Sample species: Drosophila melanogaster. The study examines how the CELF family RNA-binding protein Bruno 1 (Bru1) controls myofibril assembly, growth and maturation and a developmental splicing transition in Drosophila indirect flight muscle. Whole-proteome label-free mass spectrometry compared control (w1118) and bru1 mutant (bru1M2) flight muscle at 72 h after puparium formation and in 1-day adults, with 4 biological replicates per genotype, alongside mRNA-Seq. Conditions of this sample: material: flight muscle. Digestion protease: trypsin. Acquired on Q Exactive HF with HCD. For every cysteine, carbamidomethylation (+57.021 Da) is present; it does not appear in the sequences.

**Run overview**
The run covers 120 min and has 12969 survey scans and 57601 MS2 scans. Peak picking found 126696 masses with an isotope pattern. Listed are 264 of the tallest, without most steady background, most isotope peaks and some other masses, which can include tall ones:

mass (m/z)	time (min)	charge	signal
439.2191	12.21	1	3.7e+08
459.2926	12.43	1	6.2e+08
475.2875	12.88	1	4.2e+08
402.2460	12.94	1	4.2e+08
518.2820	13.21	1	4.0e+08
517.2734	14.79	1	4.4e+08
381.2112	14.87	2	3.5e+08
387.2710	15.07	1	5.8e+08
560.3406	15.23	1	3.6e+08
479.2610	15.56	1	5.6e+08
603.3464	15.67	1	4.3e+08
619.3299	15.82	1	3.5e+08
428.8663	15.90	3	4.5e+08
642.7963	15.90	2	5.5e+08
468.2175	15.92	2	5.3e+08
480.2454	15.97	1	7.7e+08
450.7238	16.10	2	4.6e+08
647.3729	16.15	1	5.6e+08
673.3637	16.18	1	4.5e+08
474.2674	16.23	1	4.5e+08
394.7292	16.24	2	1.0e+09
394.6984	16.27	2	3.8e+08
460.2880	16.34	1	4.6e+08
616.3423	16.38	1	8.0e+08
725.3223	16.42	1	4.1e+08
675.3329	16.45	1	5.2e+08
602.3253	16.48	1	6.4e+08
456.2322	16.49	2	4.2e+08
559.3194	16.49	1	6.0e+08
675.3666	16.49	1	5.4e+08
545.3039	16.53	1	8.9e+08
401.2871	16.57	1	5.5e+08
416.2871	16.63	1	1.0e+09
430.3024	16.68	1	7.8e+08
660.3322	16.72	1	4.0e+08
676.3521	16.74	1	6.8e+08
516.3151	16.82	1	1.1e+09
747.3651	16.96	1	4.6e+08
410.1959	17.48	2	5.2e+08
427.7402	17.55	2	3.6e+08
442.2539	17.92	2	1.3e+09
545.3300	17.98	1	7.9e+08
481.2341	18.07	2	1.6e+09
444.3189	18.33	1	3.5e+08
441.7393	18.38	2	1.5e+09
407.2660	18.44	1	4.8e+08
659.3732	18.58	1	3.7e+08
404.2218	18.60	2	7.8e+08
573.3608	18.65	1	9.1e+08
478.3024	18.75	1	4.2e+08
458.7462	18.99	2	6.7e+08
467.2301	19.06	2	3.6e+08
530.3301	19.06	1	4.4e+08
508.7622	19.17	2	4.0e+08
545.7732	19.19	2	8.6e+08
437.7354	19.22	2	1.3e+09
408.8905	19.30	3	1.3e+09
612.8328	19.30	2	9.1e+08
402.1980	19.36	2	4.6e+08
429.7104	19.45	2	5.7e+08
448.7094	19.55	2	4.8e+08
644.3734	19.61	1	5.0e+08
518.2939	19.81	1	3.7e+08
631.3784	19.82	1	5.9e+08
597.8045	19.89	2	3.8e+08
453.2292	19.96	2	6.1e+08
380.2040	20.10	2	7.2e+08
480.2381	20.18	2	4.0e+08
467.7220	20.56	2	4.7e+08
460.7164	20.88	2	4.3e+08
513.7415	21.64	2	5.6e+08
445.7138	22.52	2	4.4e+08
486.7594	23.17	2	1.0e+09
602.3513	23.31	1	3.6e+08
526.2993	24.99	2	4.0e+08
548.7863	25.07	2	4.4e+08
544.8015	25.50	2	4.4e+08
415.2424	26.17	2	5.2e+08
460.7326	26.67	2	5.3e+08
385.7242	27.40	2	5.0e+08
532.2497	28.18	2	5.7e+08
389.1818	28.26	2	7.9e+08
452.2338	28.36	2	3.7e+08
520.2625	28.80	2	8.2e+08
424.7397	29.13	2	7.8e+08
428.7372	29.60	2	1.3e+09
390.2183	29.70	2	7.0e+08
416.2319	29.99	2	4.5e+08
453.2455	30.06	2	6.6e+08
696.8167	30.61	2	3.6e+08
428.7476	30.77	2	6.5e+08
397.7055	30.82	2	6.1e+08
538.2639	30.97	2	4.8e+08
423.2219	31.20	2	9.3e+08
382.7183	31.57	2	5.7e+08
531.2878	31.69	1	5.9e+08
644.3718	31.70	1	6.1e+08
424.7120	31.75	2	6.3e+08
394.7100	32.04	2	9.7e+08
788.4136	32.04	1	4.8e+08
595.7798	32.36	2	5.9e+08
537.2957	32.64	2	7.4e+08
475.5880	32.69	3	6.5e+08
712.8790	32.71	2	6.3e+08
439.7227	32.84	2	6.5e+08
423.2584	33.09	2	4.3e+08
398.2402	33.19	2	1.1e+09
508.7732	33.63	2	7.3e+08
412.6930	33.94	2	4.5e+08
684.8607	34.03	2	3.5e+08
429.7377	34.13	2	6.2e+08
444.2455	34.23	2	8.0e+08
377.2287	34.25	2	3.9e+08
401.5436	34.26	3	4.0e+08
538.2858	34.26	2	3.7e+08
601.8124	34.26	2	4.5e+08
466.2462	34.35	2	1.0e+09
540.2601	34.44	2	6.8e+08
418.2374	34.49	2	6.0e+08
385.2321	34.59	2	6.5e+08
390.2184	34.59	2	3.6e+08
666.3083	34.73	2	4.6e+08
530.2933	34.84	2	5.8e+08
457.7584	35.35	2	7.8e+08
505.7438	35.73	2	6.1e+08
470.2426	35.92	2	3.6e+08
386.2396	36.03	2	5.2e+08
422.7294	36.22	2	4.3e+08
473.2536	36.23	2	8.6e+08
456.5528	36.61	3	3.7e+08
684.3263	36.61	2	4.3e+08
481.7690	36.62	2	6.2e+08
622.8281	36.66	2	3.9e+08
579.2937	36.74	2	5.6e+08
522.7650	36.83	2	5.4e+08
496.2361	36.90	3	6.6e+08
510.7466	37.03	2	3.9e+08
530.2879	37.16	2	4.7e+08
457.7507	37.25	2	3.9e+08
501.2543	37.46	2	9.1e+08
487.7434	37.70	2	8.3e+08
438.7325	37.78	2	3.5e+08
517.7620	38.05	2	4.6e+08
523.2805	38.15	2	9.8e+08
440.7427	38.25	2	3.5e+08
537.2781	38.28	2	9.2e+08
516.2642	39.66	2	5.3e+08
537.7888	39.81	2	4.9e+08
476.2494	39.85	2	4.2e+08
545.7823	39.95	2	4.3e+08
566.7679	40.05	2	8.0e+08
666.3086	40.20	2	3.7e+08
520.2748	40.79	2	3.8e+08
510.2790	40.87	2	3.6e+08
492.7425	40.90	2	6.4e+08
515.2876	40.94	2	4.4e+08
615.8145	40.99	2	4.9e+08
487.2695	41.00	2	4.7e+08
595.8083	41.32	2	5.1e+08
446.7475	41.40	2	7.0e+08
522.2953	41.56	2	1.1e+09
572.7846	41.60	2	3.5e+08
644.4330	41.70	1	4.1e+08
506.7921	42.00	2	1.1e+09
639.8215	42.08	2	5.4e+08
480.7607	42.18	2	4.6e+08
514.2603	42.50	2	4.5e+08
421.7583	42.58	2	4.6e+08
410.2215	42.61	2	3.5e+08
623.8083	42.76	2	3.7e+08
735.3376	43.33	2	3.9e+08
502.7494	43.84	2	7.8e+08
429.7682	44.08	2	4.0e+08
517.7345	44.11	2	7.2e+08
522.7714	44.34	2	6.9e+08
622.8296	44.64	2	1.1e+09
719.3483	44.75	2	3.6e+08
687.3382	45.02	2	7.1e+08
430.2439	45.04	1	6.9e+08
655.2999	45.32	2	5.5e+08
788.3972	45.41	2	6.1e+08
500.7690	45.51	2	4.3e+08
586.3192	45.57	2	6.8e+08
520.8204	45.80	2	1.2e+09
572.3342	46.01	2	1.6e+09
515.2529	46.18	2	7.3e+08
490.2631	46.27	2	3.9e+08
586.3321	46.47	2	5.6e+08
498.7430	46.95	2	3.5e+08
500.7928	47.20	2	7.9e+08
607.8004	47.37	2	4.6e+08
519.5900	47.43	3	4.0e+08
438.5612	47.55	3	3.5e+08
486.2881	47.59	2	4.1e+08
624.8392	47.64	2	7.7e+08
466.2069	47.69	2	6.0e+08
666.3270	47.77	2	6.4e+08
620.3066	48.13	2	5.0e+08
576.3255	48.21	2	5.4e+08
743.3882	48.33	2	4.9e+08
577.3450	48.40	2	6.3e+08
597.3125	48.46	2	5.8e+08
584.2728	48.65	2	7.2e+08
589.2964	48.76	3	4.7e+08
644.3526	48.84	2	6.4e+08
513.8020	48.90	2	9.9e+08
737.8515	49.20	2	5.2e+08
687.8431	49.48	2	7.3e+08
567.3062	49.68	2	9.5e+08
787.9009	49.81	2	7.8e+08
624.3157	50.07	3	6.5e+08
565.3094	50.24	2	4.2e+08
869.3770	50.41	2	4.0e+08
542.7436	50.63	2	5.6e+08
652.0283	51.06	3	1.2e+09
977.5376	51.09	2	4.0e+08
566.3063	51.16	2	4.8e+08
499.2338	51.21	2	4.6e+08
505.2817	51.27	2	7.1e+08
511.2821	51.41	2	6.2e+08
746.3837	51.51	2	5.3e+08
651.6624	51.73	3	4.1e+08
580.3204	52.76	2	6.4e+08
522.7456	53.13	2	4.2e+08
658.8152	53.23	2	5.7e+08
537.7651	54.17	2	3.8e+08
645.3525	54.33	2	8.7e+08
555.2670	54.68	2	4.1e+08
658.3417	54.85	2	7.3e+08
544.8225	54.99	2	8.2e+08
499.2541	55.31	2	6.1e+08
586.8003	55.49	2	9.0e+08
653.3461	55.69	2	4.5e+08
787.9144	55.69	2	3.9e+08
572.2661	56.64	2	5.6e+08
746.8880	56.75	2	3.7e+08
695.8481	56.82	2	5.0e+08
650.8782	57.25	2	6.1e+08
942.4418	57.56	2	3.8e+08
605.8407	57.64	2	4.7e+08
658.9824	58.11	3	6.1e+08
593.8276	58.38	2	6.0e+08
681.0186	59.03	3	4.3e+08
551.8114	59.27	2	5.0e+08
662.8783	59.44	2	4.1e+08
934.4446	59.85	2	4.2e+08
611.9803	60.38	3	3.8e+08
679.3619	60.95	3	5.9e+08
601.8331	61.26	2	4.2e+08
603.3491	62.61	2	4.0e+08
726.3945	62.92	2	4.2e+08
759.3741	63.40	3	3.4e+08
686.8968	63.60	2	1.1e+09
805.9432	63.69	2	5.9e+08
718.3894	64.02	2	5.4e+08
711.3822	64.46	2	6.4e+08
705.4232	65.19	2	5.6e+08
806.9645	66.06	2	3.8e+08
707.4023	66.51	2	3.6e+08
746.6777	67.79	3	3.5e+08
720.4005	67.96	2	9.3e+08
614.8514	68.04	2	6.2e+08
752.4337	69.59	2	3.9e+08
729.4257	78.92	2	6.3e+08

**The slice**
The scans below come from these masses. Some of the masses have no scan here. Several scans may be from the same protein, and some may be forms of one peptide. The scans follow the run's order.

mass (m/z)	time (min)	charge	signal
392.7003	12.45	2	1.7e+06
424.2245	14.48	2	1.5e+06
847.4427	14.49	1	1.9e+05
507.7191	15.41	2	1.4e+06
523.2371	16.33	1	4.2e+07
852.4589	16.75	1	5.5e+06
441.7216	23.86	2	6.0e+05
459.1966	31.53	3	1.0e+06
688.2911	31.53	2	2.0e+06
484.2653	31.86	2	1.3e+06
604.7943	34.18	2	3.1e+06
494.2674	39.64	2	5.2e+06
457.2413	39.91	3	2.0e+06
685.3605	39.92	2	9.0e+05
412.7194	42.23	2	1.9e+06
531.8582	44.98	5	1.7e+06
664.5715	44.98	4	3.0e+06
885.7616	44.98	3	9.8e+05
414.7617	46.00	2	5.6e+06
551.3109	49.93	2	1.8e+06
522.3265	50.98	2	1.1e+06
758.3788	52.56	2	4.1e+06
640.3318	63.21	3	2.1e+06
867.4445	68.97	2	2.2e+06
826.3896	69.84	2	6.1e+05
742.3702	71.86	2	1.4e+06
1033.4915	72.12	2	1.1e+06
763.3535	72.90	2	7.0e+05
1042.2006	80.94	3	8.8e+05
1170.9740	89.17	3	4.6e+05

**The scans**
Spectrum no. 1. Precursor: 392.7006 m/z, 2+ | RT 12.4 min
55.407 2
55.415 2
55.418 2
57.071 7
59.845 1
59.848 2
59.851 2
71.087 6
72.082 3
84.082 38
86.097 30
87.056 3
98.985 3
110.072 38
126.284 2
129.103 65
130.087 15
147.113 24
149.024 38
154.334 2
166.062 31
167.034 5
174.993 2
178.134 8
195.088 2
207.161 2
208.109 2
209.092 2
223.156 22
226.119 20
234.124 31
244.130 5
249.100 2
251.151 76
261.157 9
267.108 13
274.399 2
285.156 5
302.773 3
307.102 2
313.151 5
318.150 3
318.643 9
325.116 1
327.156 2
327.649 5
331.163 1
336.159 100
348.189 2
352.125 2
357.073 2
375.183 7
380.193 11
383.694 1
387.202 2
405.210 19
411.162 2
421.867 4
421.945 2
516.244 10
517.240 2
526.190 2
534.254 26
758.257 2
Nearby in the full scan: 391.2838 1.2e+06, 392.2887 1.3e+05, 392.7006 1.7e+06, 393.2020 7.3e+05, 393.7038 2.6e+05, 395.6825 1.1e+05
Marked peaks: 147.113: y1; 261.157: y2; 348.189: y3; 405.210: y4; 534.254: y5; 336.159: y6²⁺; 251.151: b2; 380.193: b3; 129.103: y1-H2O; 130.087: y1-NH3; 244.130: y2-NH3; 331.163: y3-NH3; 387.202: y4-H2O; 516.244: y5-H2O; 327.156: y6-H2O²⁺; 327.649: y6-NH3²⁺; 223.156: a2; 383.694: p-H2O²⁺; 249.100: int(HE-H2O); 267.108: int(HE); 411.162: int(HEGS); 84.082: immonium K-NH3; 86.097: immonium L/I; 87.056: immonium N; 110.072: immonium H
Best candidate: LHEGSNK (confidence 99%)
Source protein: SD17025p (Dmel\CG7632, Q9VP50)

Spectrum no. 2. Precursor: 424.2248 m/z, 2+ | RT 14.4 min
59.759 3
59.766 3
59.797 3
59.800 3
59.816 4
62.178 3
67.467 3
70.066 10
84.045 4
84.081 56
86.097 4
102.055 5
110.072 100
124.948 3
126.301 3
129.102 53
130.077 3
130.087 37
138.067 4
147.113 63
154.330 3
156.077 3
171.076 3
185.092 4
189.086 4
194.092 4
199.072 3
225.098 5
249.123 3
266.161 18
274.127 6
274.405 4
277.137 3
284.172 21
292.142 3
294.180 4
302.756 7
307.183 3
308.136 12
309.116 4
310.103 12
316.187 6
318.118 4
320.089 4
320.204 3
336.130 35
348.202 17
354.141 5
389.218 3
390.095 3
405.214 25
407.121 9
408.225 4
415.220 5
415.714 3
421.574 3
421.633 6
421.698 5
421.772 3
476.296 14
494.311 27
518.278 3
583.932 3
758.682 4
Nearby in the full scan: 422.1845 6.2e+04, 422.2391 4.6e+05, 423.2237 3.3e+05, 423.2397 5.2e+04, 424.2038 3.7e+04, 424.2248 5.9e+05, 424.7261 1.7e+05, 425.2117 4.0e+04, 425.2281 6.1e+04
Marked peaks: 147.113: y1; 284.172: y2; 494.311: y4; 316.187: y5²⁺; 354.141: b3; 129.102: y1-H2O; 130.087: y1-NH3; 266.161: y2-H2O; 476.296: y4-H2O; 199.072: b2-H2O; 336.130: b3-H2O; 102.055: a1; 189.086: a2; 415.220: p-H2O²⁺; 415.714: p-NH3²⁺; 225.098: int(SH); 348.202: int(HPL); 70.066: immonium P; 84.045: immonium E-H2O; 84.081: immonium K-NH3; 86.097: immonium L/I; 110.072: immonium H
Best candidate: ESHPLHK (confidence 85%)
Source protein: ATP-dependent zinc metalloprotease YME1L (YME1L, F3YDF1)

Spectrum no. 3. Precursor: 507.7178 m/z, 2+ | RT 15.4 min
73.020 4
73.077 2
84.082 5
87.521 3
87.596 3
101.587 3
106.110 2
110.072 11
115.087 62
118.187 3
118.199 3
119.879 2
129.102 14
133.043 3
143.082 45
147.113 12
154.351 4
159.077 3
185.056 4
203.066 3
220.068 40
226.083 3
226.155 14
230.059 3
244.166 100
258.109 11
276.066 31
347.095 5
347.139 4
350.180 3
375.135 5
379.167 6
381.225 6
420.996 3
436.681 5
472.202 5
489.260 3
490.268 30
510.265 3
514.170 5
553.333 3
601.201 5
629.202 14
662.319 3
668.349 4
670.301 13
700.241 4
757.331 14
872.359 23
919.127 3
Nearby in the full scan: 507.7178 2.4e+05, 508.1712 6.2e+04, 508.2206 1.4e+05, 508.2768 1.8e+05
Marked peaks: 147.113: y1; 244.166: y2; 381.225: y3; 510.265: y4; 670.301: y5; 757.331: y6; 379.167: y6²⁺; 872.359: y7; 436.681: y7²⁺; 472.202: y8²⁺; 143.082: b2; 258.109: b3; 129.102: y1-H2O; 226.155: y2-H2O; 115.087: a2; 185.056: int(DS-H2O); 203.066: int(DS); 514.170: int(SCEH); 84.082: immonium K-NH3; 110.072: immonium H; 133.043: immonium C(cam)
Best candidate: AADSCEHPK (confidence 99%)
Source protein: Arylalkylamine N-acetyltransferase 1 (speck, Q94521)

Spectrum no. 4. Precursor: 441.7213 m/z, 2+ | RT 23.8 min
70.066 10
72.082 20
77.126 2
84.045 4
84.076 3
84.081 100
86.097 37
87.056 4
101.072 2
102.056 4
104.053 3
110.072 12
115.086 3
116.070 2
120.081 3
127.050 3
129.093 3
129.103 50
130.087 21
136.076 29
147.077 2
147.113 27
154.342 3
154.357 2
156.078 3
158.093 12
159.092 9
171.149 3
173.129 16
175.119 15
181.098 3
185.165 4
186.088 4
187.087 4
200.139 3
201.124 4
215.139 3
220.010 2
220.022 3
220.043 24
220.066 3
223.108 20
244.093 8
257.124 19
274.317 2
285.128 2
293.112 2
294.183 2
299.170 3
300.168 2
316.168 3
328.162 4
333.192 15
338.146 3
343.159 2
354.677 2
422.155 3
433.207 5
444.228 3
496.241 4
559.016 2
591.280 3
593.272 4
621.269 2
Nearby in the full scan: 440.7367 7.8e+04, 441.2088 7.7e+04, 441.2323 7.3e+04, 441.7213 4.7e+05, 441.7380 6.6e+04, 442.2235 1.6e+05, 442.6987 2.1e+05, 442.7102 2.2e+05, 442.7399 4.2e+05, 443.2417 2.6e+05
Marked peaks: none made
Best candidate: unknown

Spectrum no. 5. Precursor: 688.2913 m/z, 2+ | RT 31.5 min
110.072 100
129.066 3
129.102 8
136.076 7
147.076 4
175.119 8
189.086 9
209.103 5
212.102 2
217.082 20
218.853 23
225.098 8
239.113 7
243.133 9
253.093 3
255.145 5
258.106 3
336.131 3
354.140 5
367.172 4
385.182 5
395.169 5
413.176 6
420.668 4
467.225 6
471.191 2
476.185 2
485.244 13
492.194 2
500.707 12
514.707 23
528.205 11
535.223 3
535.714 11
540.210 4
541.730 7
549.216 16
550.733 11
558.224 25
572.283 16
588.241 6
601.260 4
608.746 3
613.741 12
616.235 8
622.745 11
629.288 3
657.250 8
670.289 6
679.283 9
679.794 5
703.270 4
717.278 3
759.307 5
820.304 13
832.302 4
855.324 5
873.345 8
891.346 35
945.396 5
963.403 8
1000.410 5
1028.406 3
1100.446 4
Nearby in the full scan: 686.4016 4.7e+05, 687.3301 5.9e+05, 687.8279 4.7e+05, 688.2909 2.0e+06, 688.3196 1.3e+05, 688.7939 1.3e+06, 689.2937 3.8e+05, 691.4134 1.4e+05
Marked peaks: 485.244: y4; 963.403: y8; 1100.446: y9; 550.733: y9²⁺; 601.260: y10²⁺; 413.176: b4; 528.205: b5; 657.250: b6; 820.304: b7; 891.346: b8; 1028.406: b9; 514.707: b9²⁺; 558.224: b10²⁺; 622.745: b11²⁺; 243.133: y2-H2O; 467.225: y4-H2O; 945.396: y8-H2O; 541.730: y9-H2O²⁺; 258.106: b3-H2O; 395.169: b4-H2O; 873.345: b8-H2O; 549.216: b10-H2O²⁺; 613.741: b11-H2O²⁺; 147.076: a2; 385.182: a4; 1000.410: a9; 679.283: p-H2O²⁺; 189.086: int(ST); 209.103: int(AH); 217.082: int(SE); 225.098: int(HS); 239.113: int(TH); 253.093: int(HD); 336.131: int(THD-H2O); 354.140: int(THD); 110.072: immonium H; 136.076: immonium Y
Best candidate: SSTHDEYAHSEL (confidence 99%)
Source protein: GH21273p (BEST:LD29996, Q9VNA3)

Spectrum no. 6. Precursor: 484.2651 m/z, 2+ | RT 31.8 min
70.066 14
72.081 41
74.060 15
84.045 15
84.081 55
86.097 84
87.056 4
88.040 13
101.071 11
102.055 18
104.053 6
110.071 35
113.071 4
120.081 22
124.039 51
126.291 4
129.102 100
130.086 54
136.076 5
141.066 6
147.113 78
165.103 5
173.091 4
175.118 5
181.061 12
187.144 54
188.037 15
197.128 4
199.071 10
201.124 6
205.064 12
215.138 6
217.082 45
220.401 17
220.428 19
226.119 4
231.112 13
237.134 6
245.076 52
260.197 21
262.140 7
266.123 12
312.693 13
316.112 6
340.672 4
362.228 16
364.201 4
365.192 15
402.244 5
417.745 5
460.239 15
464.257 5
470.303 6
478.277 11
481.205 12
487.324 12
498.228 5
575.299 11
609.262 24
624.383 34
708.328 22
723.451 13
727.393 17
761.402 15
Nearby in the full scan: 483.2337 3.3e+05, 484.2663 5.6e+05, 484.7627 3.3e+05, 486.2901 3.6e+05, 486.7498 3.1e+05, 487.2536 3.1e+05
Marked peaks: 147.113: y1; 260.197: y2; 487.324: y4; 624.383: y5; 312.693: y5²⁺; 723.451: y6; 362.228: y6²⁺; 245.076: b2; 481.205: b4; 609.262: b5; 708.328: b6; 129.102: y1-H2O; 130.086: y1-NH3; 417.745: y7-H2O²⁺; 88.040: a1; 217.082: a2; 237.134: int(VH); 266.123: int(HQ); 365.192: int(VHQ); 478.277: int(HQVL); 72.081: immonium V; 84.045: immonium E-H2O; 84.081: immonium K-NH3; 86.097: immonium L/I; 101.071: immonium Q; 102.055: immonium E; 110.071: immonium H
Best candidate: DEVHQVLK (confidence 99%)
Source protein: GH03273p (CG8128, Q961V9)

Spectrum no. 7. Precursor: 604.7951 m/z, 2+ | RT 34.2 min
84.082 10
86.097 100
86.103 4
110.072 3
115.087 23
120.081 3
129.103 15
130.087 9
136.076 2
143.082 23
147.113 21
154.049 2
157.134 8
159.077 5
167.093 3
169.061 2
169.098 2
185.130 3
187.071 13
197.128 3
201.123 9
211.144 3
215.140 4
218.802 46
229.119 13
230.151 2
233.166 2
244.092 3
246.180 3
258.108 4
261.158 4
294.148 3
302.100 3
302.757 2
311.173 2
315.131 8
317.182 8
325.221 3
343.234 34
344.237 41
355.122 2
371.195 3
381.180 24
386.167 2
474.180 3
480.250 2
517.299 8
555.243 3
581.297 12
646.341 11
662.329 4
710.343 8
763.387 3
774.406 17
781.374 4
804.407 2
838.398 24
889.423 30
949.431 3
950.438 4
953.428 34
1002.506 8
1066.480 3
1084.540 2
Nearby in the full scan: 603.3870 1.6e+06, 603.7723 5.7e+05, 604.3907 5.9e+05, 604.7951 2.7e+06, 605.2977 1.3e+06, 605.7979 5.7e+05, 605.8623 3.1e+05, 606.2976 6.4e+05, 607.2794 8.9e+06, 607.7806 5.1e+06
Marked peaks: 147.113: y1; 294.148: y2; 381.180: y3; 480.250: y4; 581.297: y5; 710.343: y6; 781.374: y7; 838.398: y8; 953.428: y9; 143.082: b2; 371.195: b4; 129.103: y1-H2O; 130.087: y1-NH3; 230.151: y2-CH4SO; 317.182: y3-CH4SO; 517.299: y5-CH4SO; 646.341: y6-CH4SO; 774.406: y8-CH4SO; 889.423: y9-CH4SO; 1002.506: y10-CH4SO; 115.087: a2; 157.134: int(AI-CO); 185.130: int(AI); 201.123: int(TV); 229.119: int(ID); 244.092: int(DGA); 258.108: int(GAE); 84.082: immonium K-NH3; 86.097: immonium L/I
Best candidate: AAIDGAETVSM(ox)K (confidence 99%)
Source protein: ATP-dependent zinc metalloprotease YME1L (YME1L, F3YDF1)

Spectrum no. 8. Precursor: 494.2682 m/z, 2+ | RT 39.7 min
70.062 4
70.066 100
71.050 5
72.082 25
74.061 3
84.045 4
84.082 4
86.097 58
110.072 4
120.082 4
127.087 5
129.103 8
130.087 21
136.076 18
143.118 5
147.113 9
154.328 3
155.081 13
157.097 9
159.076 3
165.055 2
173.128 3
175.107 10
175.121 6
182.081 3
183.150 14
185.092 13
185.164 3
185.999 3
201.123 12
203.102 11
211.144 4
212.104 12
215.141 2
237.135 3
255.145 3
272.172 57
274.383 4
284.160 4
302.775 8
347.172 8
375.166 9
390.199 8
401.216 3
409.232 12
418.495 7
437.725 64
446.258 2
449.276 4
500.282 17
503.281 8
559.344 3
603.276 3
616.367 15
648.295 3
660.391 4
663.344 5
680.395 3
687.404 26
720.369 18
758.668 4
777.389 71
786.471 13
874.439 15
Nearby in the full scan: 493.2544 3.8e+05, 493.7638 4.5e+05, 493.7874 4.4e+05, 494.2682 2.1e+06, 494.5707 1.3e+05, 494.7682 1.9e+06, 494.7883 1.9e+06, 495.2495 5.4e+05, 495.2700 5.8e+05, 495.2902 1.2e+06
Marked peaks: 175.121: y1; 272.172: y2; 401.216: y3; 500.282: y4; 663.344: y5; 720.369: y6; 777.389: y7; 874.439: y8; 437.725: y8²⁺; 211.144: b2; 255.145: y2-NH3; 183.150: a2; 127.087: int(PG-CO); 155.081: int(PG); 212.104: int(PGG); 375.166: int(PGGY); 603.276: int(PGGYVE); 70.066: immonium P; 72.082: immonium V; 84.045: immonium E-H2O; 86.097: immonium L/I; 136.076: immonium Y
Best candidate: LPGGYVEPR (confidence 99%)
Source protein: GH03273p (CG8128, Q961V9)
Another precursor seems to contribute: TTVALINEK (2+), giving 147.113: y1; 203.102: b2; 390.199: y3; 503.281: y4; 616.367: y5; 687.404: y6; 786.471: y7

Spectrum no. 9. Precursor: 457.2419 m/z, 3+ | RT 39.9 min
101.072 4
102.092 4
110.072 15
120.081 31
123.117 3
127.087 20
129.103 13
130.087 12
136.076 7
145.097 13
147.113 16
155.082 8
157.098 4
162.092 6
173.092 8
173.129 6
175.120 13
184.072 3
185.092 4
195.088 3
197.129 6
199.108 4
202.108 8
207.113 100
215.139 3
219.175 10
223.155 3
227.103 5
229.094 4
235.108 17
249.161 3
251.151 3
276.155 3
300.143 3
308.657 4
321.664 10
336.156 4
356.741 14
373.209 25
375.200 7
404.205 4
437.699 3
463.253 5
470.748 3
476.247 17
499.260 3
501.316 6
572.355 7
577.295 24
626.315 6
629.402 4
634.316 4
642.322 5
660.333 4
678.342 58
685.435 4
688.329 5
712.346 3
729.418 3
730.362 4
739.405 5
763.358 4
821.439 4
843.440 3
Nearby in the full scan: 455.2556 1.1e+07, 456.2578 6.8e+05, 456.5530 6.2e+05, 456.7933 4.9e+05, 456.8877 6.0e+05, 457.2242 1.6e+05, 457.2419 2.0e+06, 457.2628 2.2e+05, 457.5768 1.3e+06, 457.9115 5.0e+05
Marked peaks: 147.113: y1; 276.155: y2; 373.209: y3; 821.439: y7; 155.082: b2; 499.260: b10²⁺; 129.103: y1-H2O; 130.087: y1-NH3; 470.748: y8-H2O²⁺; 127.087: a2; 110.072: immonium H; 136.076: immonium Y
Best candidate: GPSLGHTAYIPEK (confidence 90%)
Source protein: ATP-dependent zinc metalloprotease YME1L (YME1L, F3YDF1)

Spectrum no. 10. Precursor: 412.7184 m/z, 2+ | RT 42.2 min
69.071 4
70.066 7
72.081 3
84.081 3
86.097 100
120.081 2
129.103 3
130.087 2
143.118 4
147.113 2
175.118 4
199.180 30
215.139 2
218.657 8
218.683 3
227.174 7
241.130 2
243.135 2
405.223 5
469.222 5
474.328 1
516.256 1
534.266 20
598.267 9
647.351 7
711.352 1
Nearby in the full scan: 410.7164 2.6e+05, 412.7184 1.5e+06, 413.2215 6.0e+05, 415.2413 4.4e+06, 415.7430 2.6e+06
Marked peaks: none made
Best candidate: not identified

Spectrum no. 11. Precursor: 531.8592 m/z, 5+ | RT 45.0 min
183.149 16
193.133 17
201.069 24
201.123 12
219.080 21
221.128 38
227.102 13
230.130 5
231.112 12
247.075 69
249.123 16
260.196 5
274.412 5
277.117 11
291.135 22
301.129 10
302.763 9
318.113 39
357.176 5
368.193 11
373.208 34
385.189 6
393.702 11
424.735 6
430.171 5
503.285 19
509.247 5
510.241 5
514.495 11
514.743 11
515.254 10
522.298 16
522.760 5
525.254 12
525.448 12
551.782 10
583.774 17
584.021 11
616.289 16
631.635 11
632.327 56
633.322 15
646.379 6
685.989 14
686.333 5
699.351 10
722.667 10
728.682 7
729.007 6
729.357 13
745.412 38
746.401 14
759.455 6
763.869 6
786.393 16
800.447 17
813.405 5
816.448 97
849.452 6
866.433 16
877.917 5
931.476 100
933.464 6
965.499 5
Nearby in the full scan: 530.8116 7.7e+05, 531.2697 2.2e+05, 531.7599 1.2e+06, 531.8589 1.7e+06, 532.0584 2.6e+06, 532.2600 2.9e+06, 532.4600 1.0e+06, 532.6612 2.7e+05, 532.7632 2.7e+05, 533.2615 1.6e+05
Marked peaks: 373.208: y3; 616.289: y5; 866.433: y7; 965.499: y8; 551.782: y9²⁺; 368.193: y9³⁺; 699.351: y12²⁺; 763.869: y13²⁺; 813.405: y14²⁺; 877.917: y15²⁺; 728.682: y18³⁺
Best candidate: NPLFEYHEVEGTHHVHLNEPEK (confidence 90%)
Source protein: SD17025p (Dmel\CG7632, Q9VP50)

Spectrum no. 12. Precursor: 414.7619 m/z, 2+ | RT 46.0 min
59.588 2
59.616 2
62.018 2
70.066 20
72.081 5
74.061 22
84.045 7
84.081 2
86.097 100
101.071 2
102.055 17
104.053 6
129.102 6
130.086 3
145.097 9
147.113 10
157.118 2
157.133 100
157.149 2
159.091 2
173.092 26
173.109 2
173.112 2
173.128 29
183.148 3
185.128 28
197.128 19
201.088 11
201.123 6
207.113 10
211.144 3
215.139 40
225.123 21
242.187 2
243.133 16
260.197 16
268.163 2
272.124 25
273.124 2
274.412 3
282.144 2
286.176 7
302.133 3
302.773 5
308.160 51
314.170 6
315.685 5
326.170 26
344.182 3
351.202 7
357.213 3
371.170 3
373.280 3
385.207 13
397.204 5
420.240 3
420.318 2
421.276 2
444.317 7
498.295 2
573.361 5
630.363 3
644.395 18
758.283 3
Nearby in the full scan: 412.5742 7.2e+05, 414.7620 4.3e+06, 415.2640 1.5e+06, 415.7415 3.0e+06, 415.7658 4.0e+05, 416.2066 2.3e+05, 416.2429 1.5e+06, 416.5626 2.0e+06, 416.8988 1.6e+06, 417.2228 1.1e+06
Marked peaks: 147.113: y1; 260.197: y2; 373.280: y3; 444.317: y4; 573.361: y5; 644.395: y6; 185.128: b2; 385.207: b4; 129.102: y1-H2O; 130.086: y1-NH3; 242.187: y2-H2O; 157.133: a2; 357.213: a4; 272.124: int(AEA); 314.170: int(LAE); 84.045: immonium E-H2O; 84.081: immonium K-NH3; 86.097: immonium L/I; 102.055: immonium E
Best candidate: ALAEALLK (confidence 99%)
Source protein: ATP-dependent zinc metalloprotease YME1L (YME1L, F3YDF1)

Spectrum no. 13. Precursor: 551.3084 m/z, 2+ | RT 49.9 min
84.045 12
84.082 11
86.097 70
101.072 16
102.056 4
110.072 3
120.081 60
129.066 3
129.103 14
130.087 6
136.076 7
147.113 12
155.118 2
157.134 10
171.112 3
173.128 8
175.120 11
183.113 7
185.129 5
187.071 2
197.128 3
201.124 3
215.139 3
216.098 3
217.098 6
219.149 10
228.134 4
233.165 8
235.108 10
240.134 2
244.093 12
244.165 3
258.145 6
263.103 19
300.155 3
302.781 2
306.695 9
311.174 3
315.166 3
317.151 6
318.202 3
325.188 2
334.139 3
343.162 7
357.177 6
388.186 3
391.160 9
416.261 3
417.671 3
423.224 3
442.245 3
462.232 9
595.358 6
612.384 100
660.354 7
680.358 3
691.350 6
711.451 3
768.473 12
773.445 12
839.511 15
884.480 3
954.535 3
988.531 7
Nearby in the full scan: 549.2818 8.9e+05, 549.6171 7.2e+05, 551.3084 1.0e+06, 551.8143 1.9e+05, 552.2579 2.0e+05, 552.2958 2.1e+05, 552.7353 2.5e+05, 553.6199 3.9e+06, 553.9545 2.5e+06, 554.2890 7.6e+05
Marked peaks: 175.120: y1; 416.261: y4; 612.384: y6; 306.695: y6²⁺; 711.451: y7; 768.473: y8; 839.511: y9; 954.535: y10; 263.103: b2; 334.139: b3; 391.160: b4; 595.358: y6-NH3; 235.108: a2; 101.072: int(AG-CO); 129.066: int(AG); 157.134: int(AI-CO); 185.129: int(AI); 187.071: int(DA); 197.128: int(VP); 228.134: int(AGV); 244.093: int(DAG); 325.188: int(AGVP); 343.162: int(DAGV); 86.097: immonium L/I; 120.081: immonium F
Best candidate: FDAGVPVGAIR (confidence 99%)
Source protein: Protein unzipped (uzip, P10379)

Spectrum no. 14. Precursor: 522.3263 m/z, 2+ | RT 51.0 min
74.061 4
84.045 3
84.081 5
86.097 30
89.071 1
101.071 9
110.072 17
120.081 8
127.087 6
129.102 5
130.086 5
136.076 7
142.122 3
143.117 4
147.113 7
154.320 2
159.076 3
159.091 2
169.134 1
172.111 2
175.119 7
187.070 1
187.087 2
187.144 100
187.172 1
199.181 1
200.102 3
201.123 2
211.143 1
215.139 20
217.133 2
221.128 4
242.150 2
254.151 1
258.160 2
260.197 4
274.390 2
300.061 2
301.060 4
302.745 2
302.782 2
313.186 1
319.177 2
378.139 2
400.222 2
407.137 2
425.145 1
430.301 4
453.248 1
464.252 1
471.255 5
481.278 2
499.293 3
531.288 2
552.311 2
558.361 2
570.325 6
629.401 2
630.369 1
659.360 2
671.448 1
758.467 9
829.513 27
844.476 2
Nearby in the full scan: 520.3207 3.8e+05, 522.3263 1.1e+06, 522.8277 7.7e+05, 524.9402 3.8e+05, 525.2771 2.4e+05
Marked peaks: 147.113: y1; 260.197: y2; 430.301: y4; 558.361: y5; 671.448: y6; 829.513: y8; 215.139: b2; 129.102: y1-H2O; 130.086: y1-NH3; 74.061: a1; 187.144: a2; 159.076: int(AS); 200.102: int(QA); 201.123: int(SL); 242.150: int(LQ); 313.186: int(LQA); 84.045: immonium Q-NH3; 84.081: immonium K-NH3; 86.097: immonium L/I; 101.071: immonium Q
Best candidate: TIASLQAVIK (confidence 99%)
Source protein: Pyridoxal kinase (CG4446, Q6NP32)

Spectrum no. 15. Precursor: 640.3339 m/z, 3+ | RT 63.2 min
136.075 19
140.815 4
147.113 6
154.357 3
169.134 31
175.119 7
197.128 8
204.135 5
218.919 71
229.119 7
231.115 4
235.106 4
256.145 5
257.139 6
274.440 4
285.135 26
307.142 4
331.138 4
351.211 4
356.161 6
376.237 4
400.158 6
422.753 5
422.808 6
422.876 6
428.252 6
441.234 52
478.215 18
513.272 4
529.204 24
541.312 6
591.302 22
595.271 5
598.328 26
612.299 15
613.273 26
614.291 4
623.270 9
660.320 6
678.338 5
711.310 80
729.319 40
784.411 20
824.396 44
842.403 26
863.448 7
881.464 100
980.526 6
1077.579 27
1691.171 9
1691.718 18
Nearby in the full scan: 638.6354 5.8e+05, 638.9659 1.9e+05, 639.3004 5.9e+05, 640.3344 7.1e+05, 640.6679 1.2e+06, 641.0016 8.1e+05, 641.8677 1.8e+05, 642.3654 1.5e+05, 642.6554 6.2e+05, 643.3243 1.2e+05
Marked peaks: 147.113: y1; 204.135: y2; 541.312: y5; 598.328: y6; 784.411: y7; 881.464: y8; 441.234: y8²⁺; 980.526: y9; 1077.579: y10; 285.135: b2; 400.158: b3; 529.204: b4; 729.319: b6; 842.403: b7; 863.448: y8-H2O; 711.310: b6-H2O; 356.161: b6-H2O²⁺; 824.396: b7-H2O; 257.139: a2; 169.134: int(PV-CO); 197.128: int(PV); 478.215: int(PWGH); 591.302: int(PWGHI); 678.338: int(PWGHIS)
Best candidate: HFDEISIPVPWGHISGK (confidence 99%)
Source protein: SD17025p (Dmel\CG7632, Q9VP50)

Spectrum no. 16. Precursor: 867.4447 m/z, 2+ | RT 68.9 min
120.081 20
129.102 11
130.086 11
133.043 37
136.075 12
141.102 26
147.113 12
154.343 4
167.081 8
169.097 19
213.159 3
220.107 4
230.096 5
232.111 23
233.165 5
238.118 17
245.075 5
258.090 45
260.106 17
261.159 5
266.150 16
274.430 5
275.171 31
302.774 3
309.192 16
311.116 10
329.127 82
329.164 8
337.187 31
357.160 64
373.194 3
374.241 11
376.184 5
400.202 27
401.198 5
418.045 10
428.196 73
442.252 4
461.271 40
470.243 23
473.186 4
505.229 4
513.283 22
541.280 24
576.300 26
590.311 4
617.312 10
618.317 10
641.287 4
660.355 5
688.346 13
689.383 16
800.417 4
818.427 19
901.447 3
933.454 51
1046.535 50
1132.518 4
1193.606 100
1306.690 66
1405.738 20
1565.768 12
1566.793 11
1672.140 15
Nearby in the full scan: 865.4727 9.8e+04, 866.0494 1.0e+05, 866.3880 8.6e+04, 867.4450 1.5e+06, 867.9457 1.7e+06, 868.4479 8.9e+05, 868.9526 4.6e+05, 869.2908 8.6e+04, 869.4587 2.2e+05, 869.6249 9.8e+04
Marked peaks: 147.113: y1; 275.171: y3; 374.241: y4; 461.271: y5; 576.300: y6; 689.383: y7; 818.427: y8; 933.454: y9; 1046.535: y10; 1193.606: y11; 1306.690: y12; 169.097: b2; 329.127: b3; 428.196: b4; 541.280: b5; 688.346: b6; 129.102: y1-H2O; 130.086: y1-NH3; 800.417: y8-H2O; 401.198: y8-NH3²⁺; 311.116: b3-H2O; 141.102: a2; 400.202: a4; 513.283: a5; 660.355: a6; 213.159: int(VI); 230.096: int(PC-CO); 232.111: int(CV-CO); 233.165: int(IF-CO); 245.075: int(DE); 258.090: int(PC); 260.106: int(CV); 261.159: int(IF); 357.160: int(PCV); 376.184: int(FID); 470.243: int(PCVI); 473.186: int(DEID); 505.229: int(FIDE); 617.312: int(PCVIF); 120.081: immonium F; 133.043: immonium C(cam)
Best candidate: APCVIFIDEIDSVGAK (confidence 99%)
Source protein: ATP-dependent zinc metalloprotease YME1L (YME1L, F3YDF1)

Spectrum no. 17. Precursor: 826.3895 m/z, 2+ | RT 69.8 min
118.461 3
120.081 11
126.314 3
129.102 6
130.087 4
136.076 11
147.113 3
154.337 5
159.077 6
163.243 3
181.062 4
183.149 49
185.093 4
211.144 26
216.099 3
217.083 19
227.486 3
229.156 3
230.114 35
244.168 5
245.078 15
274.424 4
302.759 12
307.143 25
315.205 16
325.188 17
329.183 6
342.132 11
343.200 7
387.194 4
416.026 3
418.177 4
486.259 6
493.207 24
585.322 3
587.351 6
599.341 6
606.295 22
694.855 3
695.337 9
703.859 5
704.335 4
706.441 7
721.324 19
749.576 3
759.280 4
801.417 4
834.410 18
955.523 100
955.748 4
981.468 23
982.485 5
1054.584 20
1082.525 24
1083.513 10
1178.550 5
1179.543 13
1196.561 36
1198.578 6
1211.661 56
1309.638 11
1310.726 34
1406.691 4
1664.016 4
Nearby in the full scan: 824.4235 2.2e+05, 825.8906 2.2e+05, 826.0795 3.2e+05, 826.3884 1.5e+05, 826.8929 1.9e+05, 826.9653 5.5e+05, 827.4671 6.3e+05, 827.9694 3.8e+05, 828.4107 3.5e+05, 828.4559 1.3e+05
Marked peaks: 147.113: y1; 307.143: y2; 493.207: y4; 606.295: y5; 721.324: y6; 834.410: y7; 981.468: y8; 1082.525: y9; 1196.561: y10; 1309.638: y11; 1406.691: y12; 703.859: y12²⁺; 245.078: b2; 342.132: b3; 129.102: y1-H2O; 130.087: y1-NH3; 418.177: y3-H2O; 1178.550: y10-H2O; 1179.543: y10-NH3; 694.855: y12-H2O²⁺; 695.337: y12-NH3²⁺; 1198.578: b11-NH3; 217.083: a2; 325.188: int(PLN); 329.183: int(LNT); 120.081: immonium F
Best candidate: DEPLNTFLDLGECK picked at isotope +1 (confidence 99%)
Source protein: Arylalkylamine N-acetyltransferase 1 (speck, Q94521)

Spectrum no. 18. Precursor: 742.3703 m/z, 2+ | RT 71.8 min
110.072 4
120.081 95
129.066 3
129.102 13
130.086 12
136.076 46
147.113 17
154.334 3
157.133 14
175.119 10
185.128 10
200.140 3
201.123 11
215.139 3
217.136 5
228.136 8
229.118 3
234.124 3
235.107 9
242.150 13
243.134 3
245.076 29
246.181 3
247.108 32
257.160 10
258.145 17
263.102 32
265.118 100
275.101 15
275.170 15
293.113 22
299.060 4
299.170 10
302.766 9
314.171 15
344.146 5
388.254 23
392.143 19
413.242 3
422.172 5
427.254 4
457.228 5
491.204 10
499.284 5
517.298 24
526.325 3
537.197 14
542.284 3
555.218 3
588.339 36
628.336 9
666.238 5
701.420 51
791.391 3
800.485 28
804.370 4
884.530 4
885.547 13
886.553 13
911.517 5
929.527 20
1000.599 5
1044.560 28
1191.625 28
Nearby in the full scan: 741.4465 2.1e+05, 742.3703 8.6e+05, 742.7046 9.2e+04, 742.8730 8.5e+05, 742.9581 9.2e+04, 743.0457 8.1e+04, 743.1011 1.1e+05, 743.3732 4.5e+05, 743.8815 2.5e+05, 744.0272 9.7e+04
Marked peaks: 147.113: y1; 275.170: y2; 388.254: y3; 517.298: y4; 588.339: y5; 701.420: y6; 800.485: y7; 929.527: y8; 1044.560: y9; 1191.625: y10; 293.113: b2; 555.218: b4; 129.102: y1-H2O; 130.086: y1-NH3; 257.160: y2-H2O; 258.145: y2-NH3; 499.284: y4-H2O; 911.517: y8-H2O; 275.101: b2-H2O; 422.172: b3-H2O; 537.197: b4-H2O; 666.238: b5-H2O; 265.118: a2; 157.133: int(LA-CO); 185.128: int(LA); 201.123: int(EV-CO); 215.139: int(EL-CO); 229.118: int(EV); 235.107: int(FD-CO); 242.150: int(LQ); 243.134: int(EL); 245.076: int(DE); 263.102: int(FD); 314.171: int(LAE); 344.146: int(DEV); 392.143: int(FDE); 413.242: int(EVLA); 427.254: int(LAEL); 457.228: int(DEVL); 120.081: immonium F; 136.076: immonium Y
Best candidate: EYFDEVLAELQK (confidence 99%)
Source protein: SD17025p (Dmel\CG7632, Q9VP50)

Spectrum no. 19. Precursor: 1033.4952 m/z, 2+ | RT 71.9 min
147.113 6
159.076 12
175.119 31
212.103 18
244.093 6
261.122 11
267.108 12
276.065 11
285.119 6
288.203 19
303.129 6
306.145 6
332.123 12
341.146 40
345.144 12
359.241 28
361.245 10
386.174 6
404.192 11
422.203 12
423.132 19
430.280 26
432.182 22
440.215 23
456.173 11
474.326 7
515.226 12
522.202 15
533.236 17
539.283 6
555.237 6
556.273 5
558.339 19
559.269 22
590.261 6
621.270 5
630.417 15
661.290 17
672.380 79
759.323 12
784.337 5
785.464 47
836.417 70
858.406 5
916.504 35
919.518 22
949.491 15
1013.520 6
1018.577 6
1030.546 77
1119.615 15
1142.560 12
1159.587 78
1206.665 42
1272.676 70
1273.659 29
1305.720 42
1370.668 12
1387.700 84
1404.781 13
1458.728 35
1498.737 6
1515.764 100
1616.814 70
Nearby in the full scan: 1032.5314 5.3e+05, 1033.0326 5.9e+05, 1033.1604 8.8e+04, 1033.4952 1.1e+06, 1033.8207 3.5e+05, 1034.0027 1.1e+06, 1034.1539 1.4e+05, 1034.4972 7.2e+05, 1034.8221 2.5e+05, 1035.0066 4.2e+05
Marked peaks: 175.119: y1; 288.203: y2; 359.241: y3; 430.280: y4; 558.339: y5; 672.380: y6; 785.464: y7; 916.504: y8; 1030.546: y9; 1159.587: y10; 1272.676: y11; 1387.700: y12; 1458.728: y13; 1515.764: y14; 1616.814: y15; 159.076: b2; 303.129: b4; 1013.520: y9-NH3; 1142.560: y10-NH3; 1370.668: y12-NH3; 1498.737: y14-NH3; 285.119: b4-H2O; 432.182: b5-H2O; 533.236: b6-H2O; 590.261: b7-H2O; 661.290: b8-H2O; 244.093: int(EN); 306.145: int(GFT)
Best candidate: GTSGFTGADLENMINQAALR (confidence 90%)
Source protein: ATP-dependent zinc metalloprotease YME1L (YME1L, F3YDF1)

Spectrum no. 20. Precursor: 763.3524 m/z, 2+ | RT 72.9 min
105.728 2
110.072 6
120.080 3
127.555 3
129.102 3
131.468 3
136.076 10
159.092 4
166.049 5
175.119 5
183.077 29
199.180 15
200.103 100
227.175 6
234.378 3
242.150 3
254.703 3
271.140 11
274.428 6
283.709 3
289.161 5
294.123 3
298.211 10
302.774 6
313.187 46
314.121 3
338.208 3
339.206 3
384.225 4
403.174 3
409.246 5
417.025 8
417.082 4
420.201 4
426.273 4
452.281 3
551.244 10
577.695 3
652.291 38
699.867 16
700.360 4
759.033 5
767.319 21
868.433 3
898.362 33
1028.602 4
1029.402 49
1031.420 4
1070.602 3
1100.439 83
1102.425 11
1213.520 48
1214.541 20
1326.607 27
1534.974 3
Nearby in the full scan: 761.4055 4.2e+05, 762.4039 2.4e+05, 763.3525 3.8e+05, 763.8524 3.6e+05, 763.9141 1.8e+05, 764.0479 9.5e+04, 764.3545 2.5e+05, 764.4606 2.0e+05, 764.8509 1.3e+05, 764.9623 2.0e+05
Marked peaks: 175.119: y1; 289.161: y3; 420.201: y4; 551.244: y5; 652.291: y6; 767.319: y7; 898.362: y8; 1029.402: y9; 1100.439: y10; 1213.520: y11; 1326.607: y12; 200.103: b2; 313.187: b3; 426.273: b4; 403.174: y4-NH3; 183.077: b2-NH3; 409.246: b4-NH3; 199.180: int(LL-CO); 227.175: int(LL); 242.150: int(QL); 298.211: int(LLA)
Best candidate: AQLLAMMDTMMGGR (confidence 99%)
Source protein: ATP-dependent zinc metalloprotease YME1L (YME1L, F3YDF1)

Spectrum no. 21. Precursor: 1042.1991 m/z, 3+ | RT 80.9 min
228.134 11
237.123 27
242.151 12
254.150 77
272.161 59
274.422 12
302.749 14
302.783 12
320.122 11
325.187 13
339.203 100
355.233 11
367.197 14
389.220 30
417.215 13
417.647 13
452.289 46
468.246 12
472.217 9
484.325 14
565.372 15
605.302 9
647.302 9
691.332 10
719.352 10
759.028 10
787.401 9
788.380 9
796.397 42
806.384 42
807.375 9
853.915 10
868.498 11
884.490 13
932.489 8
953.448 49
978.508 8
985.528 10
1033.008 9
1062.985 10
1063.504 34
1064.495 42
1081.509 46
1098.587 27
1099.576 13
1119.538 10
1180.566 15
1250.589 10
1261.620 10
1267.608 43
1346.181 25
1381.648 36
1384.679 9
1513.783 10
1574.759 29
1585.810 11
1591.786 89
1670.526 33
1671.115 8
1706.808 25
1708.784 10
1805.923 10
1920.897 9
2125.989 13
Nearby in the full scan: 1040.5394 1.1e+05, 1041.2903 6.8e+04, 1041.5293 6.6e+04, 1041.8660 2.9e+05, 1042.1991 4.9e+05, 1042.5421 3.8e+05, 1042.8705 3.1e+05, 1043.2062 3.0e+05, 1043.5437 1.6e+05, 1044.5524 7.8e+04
Marked peaks: 367.197: y3; 468.246: y4; 605.302: y5; 719.352: y6; 806.384: y7; 953.448: y8; 1081.509: y9; 1180.566: y10; 1267.608: y11; 1381.648: y12; 691.332: y12²⁺; 1591.786: y14; 796.397: y14²⁺; 1706.808: y15; 853.915: y15²⁺; 1920.897: y17; 1062.985: y19²⁺; 1119.538: y20²⁺; 272.161: b3; 788.380: y7-H2O; 1063.504: y9-H2O; 1064.495: y9-NH3; 1250.589: y11-NH3; 1574.759: y14-NH3; 787.401: y14-H2O²⁺; 254.150: b3-H2O; 417.215: b4-H2O; 868.498: b8-H2O; 228.134: int(LN); 242.151: int(LQ); 320.122: int(GFD); 325.187: int(PLN); 339.203: int(PLQ); 355.233: int(LQL); 452.289: int(PLQL); 565.372: int(PLQLL)
Best candidate: VATYPLQLLGFDVDPLNSVQFSNHTGYK picked at isotope +1 (confidence 98%)
Source protein: Pyridoxal kinase (CG4446, Q6NP32)

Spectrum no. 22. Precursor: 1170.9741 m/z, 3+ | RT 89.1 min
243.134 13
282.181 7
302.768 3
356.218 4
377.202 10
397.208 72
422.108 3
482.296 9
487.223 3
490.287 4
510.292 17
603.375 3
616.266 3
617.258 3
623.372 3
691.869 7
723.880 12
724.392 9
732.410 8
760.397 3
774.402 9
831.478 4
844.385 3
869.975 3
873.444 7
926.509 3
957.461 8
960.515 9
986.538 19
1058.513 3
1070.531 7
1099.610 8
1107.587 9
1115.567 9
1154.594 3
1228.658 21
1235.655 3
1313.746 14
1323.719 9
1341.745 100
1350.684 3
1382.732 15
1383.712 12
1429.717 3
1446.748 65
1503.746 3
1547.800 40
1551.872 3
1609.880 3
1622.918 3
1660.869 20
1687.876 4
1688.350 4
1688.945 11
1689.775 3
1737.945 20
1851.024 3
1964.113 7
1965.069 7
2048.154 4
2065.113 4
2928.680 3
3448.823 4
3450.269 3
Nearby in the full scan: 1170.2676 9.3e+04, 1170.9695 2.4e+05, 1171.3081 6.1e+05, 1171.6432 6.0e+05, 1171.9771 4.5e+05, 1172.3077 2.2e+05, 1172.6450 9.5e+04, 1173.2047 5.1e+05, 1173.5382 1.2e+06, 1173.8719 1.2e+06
Marked peaks: 377.202: y3; 490.287: y4; 603.375: y5; 732.410: y6; 831.478: y7; 960.515: y8; 1107.587: y9; 1235.655: y10; 1446.748: y12; 723.880: y12²⁺; 1547.800: y13; 774.402: y13²⁺; 1660.869: y14; 243.134: b2; 356.218: b3; 986.538: b8; 1115.567: b9; 1228.658: b10; 1341.745: b11; 1551.872: b13; 1622.918: b14; 1737.945: b15; 1851.024: b16; 1964.113: b17; 1429.717: y12-NH3; 1323.719: b11-H2O; 2048.154: b18-NH3; 1609.880: b28-NH3²⁺; 1313.746: a11; 282.181: int(PLA); 397.208: int(PLAD); 510.292: int(PLADI); 623.372: int(PLADII)
Best candidate: ELLPVYRDEIIPLADIITPNQFEVELLTEK (confidence 99%)
Source protein: Pyridoxal kinase (CG4446, Q6NP32)

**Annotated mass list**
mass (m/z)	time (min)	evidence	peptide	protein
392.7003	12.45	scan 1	LHEGSNK	SD17025p (Q9VP50)
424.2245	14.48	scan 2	ESHPLHK	YME1L
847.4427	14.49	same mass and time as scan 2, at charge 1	ESHPLHK	YME1L
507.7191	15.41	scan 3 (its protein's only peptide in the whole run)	AADSCEHPK	speck (rests on one peptide)
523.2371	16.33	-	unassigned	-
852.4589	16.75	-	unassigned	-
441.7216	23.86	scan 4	unassigned	-
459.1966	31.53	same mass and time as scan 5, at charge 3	SSTHDEYAHSEL	GH21273p (Q9VNA3)
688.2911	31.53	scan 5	SSTHDEYAHSEL	GH21273p (Q9VNA3)
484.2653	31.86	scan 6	DEVHQVLK	GH03273p (Q961V9)
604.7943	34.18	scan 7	AAIDGAETVSM(ox)K	YME1L
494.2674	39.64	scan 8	LPGGYVEPR	GH03273p (Q961V9)
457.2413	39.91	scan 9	GPSLGHTAYIPEK	YME1L
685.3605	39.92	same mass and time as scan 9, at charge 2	GPSLGHTAYIPEK	YME1L
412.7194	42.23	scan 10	unassigned	-
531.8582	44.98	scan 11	NPLFEYHEVEGTHHVHLNEPEK	SD17025p (Q9VP50)
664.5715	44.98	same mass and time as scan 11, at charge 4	NPLFEYHEVEGTHHVHLNEPEK	SD17025p (Q9VP50)
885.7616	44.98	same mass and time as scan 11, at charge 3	NPLFEYHEVEGTHHVHLNEPEK	SD17025p (Q9VP50)
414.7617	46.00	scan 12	ALAEALLK	YME1L
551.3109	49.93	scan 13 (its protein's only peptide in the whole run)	FDAGVPVGAIR	uzip (rests on one peptide)
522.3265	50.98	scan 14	TIASLQAVIK	Pyridoxal kinase (Q6NP32)
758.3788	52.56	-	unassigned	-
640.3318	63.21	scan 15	HFDEISIPVPWGHISGK	SD17025p (Q9VP50)
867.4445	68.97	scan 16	APCVIFIDEIDSVGAK	YME1L
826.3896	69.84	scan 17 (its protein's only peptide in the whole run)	DEPLNTFLDLGECK picked at isotope +1	speck (rests on one peptide)
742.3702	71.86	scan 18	EYFDEVLAELQK	SD17025p (Q9VP50)
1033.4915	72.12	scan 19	GTSGFTGADLENMINQAALR	YME1L
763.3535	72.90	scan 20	AQLLAMMDTMMGGR	YME1L
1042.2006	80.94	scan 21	VATYPLQLLGFDVDPLNSVQFSNHTGYK picked at isotope +1	Pyridoxal kinase (Q6NP32)
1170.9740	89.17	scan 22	ELLPVYRDEIIPLADIITPNQFEVELLTEK	Pyridoxal kinase (Q6NP32)

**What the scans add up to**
- Scans 1, 11, 15 and 18: 4 peptides of SD17025p (Dmel\CG7632, Q9VP50). These scans cover residues 33-49, 204-210 and 282-315 of its 330 residues.
- Scans 2, 7, 9, 12, 16, 19 and 20: 7 peptides of ATP-dependent zinc metalloprotease YME1L (YME1L, F3YDF1). These scans cover residues 396-411, 501-532, 576-582, 589-601, 609-622 and 715-722 of its 740 residues.
- Scans 3 and 17: 2 peptides of Arylalkylamine N-acetyltransferase 1 (speck, Q94521). These scans cover residues 81-94 and 140-148 of its 275 residues.
- Scans 6 and 8: 2 peptides of GH03273p (CG8128, Q961V9). These scans cover residues 191-199 and 301-308 of its 330 residues.
- Scans 14, 21 and 22: 3 peptides of Pyridoxal kinase (CG4446, Q6NP32). These scans cover residues 60-87, 165-194 and 284-293 of its 336 residues.